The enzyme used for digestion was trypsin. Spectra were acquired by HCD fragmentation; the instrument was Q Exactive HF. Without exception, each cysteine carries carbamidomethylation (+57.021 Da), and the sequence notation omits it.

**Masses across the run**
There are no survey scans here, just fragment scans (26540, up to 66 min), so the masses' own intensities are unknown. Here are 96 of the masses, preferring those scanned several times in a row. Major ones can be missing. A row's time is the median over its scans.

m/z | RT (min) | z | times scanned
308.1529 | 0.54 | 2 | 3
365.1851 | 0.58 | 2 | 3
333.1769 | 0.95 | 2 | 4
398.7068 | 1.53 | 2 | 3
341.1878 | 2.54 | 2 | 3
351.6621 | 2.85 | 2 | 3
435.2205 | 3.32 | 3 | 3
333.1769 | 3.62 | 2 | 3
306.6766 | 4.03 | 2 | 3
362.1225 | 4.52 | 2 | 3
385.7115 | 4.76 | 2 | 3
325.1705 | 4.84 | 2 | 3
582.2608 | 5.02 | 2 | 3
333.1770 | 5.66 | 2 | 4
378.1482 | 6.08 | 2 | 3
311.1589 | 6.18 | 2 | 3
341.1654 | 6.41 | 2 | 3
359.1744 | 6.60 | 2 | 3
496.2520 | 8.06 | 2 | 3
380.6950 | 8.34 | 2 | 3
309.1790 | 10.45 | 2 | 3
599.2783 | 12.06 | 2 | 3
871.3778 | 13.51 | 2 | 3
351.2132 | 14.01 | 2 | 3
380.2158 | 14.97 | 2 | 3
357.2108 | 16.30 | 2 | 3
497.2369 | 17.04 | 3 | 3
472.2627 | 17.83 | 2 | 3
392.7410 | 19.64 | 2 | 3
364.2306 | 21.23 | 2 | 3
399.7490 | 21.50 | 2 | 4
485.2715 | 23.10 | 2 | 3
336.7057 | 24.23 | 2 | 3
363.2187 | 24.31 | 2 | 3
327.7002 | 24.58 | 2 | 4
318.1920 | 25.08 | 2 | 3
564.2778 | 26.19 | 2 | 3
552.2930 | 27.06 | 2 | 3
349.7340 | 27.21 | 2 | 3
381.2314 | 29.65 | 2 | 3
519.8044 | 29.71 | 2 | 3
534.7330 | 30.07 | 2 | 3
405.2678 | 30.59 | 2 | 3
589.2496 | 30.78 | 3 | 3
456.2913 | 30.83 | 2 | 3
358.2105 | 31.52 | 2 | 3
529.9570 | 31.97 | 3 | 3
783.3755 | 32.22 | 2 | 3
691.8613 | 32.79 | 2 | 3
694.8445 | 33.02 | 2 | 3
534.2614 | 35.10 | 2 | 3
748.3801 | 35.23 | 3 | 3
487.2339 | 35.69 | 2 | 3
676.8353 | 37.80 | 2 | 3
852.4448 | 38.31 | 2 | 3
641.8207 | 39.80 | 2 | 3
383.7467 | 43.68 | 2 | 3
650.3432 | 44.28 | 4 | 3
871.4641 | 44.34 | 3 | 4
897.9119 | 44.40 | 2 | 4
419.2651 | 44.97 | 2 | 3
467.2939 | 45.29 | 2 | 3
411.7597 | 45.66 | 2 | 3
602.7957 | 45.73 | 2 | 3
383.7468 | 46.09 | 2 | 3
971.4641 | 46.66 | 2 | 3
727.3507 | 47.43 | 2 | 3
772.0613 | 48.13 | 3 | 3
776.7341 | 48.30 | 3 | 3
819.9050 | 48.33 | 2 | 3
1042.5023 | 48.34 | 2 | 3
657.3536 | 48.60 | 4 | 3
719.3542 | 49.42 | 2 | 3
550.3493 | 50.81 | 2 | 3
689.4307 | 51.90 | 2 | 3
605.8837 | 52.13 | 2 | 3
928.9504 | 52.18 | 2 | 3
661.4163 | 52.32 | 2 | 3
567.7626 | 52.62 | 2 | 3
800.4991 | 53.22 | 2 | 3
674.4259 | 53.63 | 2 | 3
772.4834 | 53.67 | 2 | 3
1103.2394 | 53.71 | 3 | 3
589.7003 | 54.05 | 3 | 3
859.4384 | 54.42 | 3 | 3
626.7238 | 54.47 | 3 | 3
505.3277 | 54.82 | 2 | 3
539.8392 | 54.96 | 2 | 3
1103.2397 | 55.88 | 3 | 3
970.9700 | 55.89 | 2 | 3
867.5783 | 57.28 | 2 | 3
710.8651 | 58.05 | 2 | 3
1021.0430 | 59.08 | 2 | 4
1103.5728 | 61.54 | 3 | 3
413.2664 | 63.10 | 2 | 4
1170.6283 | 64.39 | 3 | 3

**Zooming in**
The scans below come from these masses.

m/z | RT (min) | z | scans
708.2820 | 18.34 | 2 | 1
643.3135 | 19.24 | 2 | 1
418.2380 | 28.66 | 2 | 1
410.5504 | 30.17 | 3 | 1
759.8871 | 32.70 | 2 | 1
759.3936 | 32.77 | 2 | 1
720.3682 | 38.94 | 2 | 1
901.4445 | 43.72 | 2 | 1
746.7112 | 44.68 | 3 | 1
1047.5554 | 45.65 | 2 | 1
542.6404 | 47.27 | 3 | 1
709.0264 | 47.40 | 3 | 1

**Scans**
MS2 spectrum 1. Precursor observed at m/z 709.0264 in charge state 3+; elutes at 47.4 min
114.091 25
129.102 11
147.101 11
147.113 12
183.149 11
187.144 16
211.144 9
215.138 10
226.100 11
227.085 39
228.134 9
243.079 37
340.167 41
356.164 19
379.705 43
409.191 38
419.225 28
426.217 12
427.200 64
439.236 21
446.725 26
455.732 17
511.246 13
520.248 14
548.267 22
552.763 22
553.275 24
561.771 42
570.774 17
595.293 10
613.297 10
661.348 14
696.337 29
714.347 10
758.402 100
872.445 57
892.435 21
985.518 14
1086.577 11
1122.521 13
Call: EEFRMSKETLNPLESGQK with an M+2 precursor
Conf.: 90%
Annotated peaks:
129.102  y1-H2O+
147.113  y1+
379.705  y7++
419.225  y4+
548.267  y5+
661.348  y6+
758.402  y7+
872.445  y8+
1086.577  y10+

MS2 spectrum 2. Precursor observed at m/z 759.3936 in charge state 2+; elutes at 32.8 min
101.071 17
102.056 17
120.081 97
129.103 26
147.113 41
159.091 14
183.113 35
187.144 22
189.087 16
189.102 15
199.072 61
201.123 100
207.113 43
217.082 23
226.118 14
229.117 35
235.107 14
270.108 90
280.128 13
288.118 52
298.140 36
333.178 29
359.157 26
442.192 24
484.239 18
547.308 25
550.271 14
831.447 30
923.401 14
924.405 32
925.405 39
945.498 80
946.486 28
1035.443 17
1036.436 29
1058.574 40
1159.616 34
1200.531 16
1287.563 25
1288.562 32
Call: DTAATLNGNLTIGEK
Conf.: 99%
Annotated peaks:
102.056  E immonium
129.103  y1-H2O+
147.113  y1+
189.087  a2+
199.072  b2-H2O+
217.082  b2+
270.108  b3-H2O+
288.118  b3+
333.178  y3+
359.157  b4+
442.192  b5-H2O+
547.308  y5+
831.447  y8+
945.498  y9+
1058.574  y10+
1159.616  y11+

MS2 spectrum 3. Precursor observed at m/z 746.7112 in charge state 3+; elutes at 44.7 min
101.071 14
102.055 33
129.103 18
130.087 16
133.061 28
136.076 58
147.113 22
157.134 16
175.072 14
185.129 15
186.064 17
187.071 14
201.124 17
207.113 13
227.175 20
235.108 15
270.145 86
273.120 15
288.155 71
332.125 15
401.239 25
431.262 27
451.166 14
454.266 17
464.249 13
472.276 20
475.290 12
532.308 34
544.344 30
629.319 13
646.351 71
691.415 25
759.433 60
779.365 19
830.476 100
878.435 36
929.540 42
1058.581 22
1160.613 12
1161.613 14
Call: SSILAYADGNTSEVALNGGGTLK
Conf.: 99%
Annotated peaks:
102.055  E immonium
129.103  y1-H2O+
130.087  y1-NH3+
136.076  Y immonium
147.113  y1+
157.134  internal LA-CO
175.072  b2+
185.129  internal LA
187.071  internal AD
201.124  y4-NH3++
207.113  internal AY-CO
227.175  internal IL
235.108  internal AY
270.145  b3-H2O+
273.120  internal GNT
288.155  b3+
401.239  b4+
454.266  b5-H2O+
472.276  b5+
475.290  y5+
532.308  y6+
629.319  y7-NH3+
646.351  y7+
759.433  y8+
830.476  y9+
929.540  y10+
1058.581  y11+

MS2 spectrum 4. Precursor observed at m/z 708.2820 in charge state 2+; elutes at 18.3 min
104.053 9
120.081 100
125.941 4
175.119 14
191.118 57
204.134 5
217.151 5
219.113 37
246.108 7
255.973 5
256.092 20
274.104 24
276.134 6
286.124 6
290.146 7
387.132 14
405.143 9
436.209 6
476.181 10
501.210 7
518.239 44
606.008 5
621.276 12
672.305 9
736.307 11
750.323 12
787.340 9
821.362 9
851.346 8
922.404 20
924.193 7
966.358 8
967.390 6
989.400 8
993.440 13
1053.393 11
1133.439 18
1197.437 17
Call: FAGSSDDAM(ox)PMDR
Conf.: 99%
Annotated peaks:
104.053  M immonium
120.081  F immonium
175.119  y1+
191.118  a2+
219.113  b2+
276.134  b3+
290.146  y2+
501.210  y4-NH3+
518.239  y4+
736.307  y6+
787.340  y7-CH4SO+
851.346  y7+
966.358  y8+
989.400  y9-CH4SO+
1053.393  y9+
1197.437  y11+

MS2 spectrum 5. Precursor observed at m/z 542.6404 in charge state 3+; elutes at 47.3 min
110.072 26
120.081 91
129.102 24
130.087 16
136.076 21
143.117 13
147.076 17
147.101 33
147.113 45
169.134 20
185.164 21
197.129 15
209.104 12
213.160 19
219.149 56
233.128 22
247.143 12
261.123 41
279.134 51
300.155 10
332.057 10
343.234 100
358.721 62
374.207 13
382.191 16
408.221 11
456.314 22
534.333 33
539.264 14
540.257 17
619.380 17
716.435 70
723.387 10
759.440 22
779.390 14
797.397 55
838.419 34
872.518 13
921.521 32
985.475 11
Call: MLHASSLGLPYLPVK
Conf.: 99%
Annotated peaks:
110.072  H immonium
129.102  y1-H2O+
130.087  y1-NH3+
136.076  Y immonium
147.113  y1+
169.134  internal PV-CO
197.129  internal PV
209.104  internal HA
233.128  internal PY-CO
261.123  internal PY
343.234  y3+
358.721  y6++
374.207  internal LPY
382.191  b3+
456.314  y4+
540.257  b5+
619.380  y5+
716.435  y6+
779.390  b8-H2O+
797.397  b8+

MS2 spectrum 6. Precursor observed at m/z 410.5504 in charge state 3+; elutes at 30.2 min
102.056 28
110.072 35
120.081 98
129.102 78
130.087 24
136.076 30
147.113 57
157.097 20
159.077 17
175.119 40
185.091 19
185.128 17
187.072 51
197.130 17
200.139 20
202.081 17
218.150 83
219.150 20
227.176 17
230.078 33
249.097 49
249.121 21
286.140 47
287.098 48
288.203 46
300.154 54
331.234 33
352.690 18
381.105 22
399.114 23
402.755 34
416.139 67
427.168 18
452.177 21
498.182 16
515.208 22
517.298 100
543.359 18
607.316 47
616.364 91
Call: DNGEVVVGEIAK
Conf.: 99%
Annotated peaks:
102.056  E immonium
129.102  y1-H2O+
130.087  y1-NH3+
147.113  y1+
157.097  internal VG
159.077  internal GE-CO
185.128  internal IA
187.072  internal GE
200.139  y2-H2O+
202.081  a2+
218.150  y2+
230.078  b2+
286.140  internal GEV
287.098  b3+
300.154  internal GEI
331.234  y3+
399.114  b4-NH3+
416.139  b4+
498.182  b5-NH3+
515.208  b5+
517.298  y5+
616.364  y6+

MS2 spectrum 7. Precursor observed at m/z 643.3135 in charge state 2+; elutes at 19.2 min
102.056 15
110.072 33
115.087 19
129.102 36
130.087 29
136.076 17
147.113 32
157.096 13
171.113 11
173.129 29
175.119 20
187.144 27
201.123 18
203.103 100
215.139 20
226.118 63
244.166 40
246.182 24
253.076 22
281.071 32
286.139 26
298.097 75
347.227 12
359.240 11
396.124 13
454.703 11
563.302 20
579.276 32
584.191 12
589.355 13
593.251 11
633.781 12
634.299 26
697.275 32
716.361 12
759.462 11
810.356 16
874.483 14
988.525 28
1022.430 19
Call: CHNDGIIETVK
Conf.: 99%
Annotated peaks:
102.056  E immonium
110.072  H immonium
129.102  y1-H2O+
130.087  y1-NH3+
147.113  y1+
246.182  y2+
286.139  internal DGI
298.097  b2+
347.227  y3+
563.302  y10++
584.191  b5+
589.355  y5+
634.299  p-H2O++
697.275  b6+
759.462  y7+
810.356  b7+
874.483  y8+
988.525  y9+
1022.430  b9-H2O+

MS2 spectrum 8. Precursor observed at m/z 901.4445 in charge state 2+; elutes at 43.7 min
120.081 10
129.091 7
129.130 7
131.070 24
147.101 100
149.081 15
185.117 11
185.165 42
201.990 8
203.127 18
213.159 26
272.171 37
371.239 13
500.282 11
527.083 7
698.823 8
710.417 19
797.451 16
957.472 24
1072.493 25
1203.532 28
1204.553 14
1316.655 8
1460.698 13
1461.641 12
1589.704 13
Call: IVESGLMDCSPIEVPR
Conf.: 99%
Annotated peaks:
185.165  a2+
213.159  b2+
272.171  y2+
371.239  y3+
500.282  y4+
710.417  y6+
797.451  y7+
957.472  y8+
1072.493  y9+
1203.532  y10+
1316.655  y11+
1460.698  y13+
1589.704  y14+

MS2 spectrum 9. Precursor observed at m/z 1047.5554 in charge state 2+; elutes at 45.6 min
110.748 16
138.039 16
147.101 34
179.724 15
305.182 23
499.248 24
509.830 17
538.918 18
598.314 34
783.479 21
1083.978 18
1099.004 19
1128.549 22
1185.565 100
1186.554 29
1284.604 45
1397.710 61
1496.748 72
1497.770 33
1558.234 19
Call: EGLAQVVLVGNQEAIMHSAK
Conf.: 90%
Annotated peaks:
305.182  y3+
499.248  b5+
598.314  b6+
1128.549  y10+
1185.565  y11+
1397.710  y13+

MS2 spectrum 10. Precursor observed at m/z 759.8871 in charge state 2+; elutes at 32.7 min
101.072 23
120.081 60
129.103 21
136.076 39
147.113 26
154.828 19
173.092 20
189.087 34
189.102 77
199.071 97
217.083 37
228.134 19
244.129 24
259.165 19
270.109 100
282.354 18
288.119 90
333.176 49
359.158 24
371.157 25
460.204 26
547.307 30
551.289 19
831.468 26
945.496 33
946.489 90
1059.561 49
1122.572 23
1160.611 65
Against scan 2, the neutral mass is about 0.99 Da heavier. Recurring here: that scan's b2+, b3+, b4+, y1+, y3+ and y5+. Moved by the same mass: that scan's y9+ to 946.489, y10+ to 1059.561, y11+ to 1160.611.
Call: DTAATLN(deam)GNLTIGEK
Conf.: 95%
Annotated peaks:
129.103  y1-H2O+
147.113  y1+
173.092  internal TA
189.087  a2+
199.071  b2-H2O+
217.083  b2+
228.134  internal NL
244.129  internal TAA
270.109  b3-H2O+
288.119  b3+
333.176  y3+
359.158  b4+
460.204  b5+
547.307  y5+
831.468  y8+
946.489  y9+
1059.561  y10+
1160.611  y11+

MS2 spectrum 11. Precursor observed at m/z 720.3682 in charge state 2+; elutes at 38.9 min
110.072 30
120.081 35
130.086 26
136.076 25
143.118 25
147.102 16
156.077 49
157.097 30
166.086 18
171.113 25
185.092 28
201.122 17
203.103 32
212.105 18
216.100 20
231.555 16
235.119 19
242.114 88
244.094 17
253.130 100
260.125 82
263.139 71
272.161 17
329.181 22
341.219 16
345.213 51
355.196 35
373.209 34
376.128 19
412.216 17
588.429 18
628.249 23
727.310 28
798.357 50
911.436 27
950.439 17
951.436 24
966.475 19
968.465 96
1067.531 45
Call: TTGLVGLAVCNTPH
Conf.: 99%
Annotated peaks:
110.072  H immonium
143.118  internal GL-CO
156.077  y1+
157.097  internal VG
171.113  internal GL
185.092  b2-H2O+
203.103  b2+
216.100  internal NT
235.119  y2-H2O+
242.114  b3-H2O+
253.130  y2+
260.125  b3+
272.161  internal TGL
341.219  internal VGLA
345.213  a4+
355.196  b4-H2O+
373.209  b4+
376.128  internal CNT
628.249  y5+
798.357  y7+
911.436  y8+
951.436  y9-NH3+
968.465  y9+
1067.531  y10+

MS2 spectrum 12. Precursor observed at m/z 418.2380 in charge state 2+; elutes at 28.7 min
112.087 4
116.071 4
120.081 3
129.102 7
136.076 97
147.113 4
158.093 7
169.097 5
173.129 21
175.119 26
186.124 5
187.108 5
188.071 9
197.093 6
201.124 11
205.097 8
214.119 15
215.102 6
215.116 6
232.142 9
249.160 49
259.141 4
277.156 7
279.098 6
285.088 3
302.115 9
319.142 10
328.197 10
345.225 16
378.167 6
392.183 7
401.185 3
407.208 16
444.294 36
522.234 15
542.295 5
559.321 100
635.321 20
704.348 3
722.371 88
Call: IYDVIGR
Conf.: 99%
Annotated peaks:
112.087  R-NH3 immonium
136.076  Y immonium
158.093  y1-NH3+
175.119  y1+
187.108  internal DV-CO
215.102  internal DV
215.116  y2-NH3+
232.142  y2+
249.160  a2+
259.141  b2-H2O+
277.156  b2+
279.098  internal YD
328.197  y3-NH3+
345.225  y3+
378.167  internal YDV
392.183  b3+
444.294  y4+
542.295  y5-NH3+
559.321  y5+

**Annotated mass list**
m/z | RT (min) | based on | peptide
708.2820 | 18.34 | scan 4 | FAGSSDDAM(ox)PMDR
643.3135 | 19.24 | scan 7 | CHNDGIIETVK
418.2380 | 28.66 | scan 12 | IYDVIGR
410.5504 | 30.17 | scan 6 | DNGEVVVGEIAK
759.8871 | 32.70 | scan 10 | DTAATLN(deam)GNLTIGEK
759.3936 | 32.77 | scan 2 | DTAATLNGNLTIGEK
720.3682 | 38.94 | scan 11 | TTGLVGLAVCNTPH
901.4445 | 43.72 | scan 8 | IVESGLMDCSPIEVPR
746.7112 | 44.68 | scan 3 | SSILAYADGNTSEVALNGGGTLK
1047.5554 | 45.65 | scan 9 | EGLAQVVLVGNQEAIMHSAK
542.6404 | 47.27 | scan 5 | MLHASSLGLPYLPVK
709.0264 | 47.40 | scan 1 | EEFRMSKETLNPLESGQK with an M+2 precursor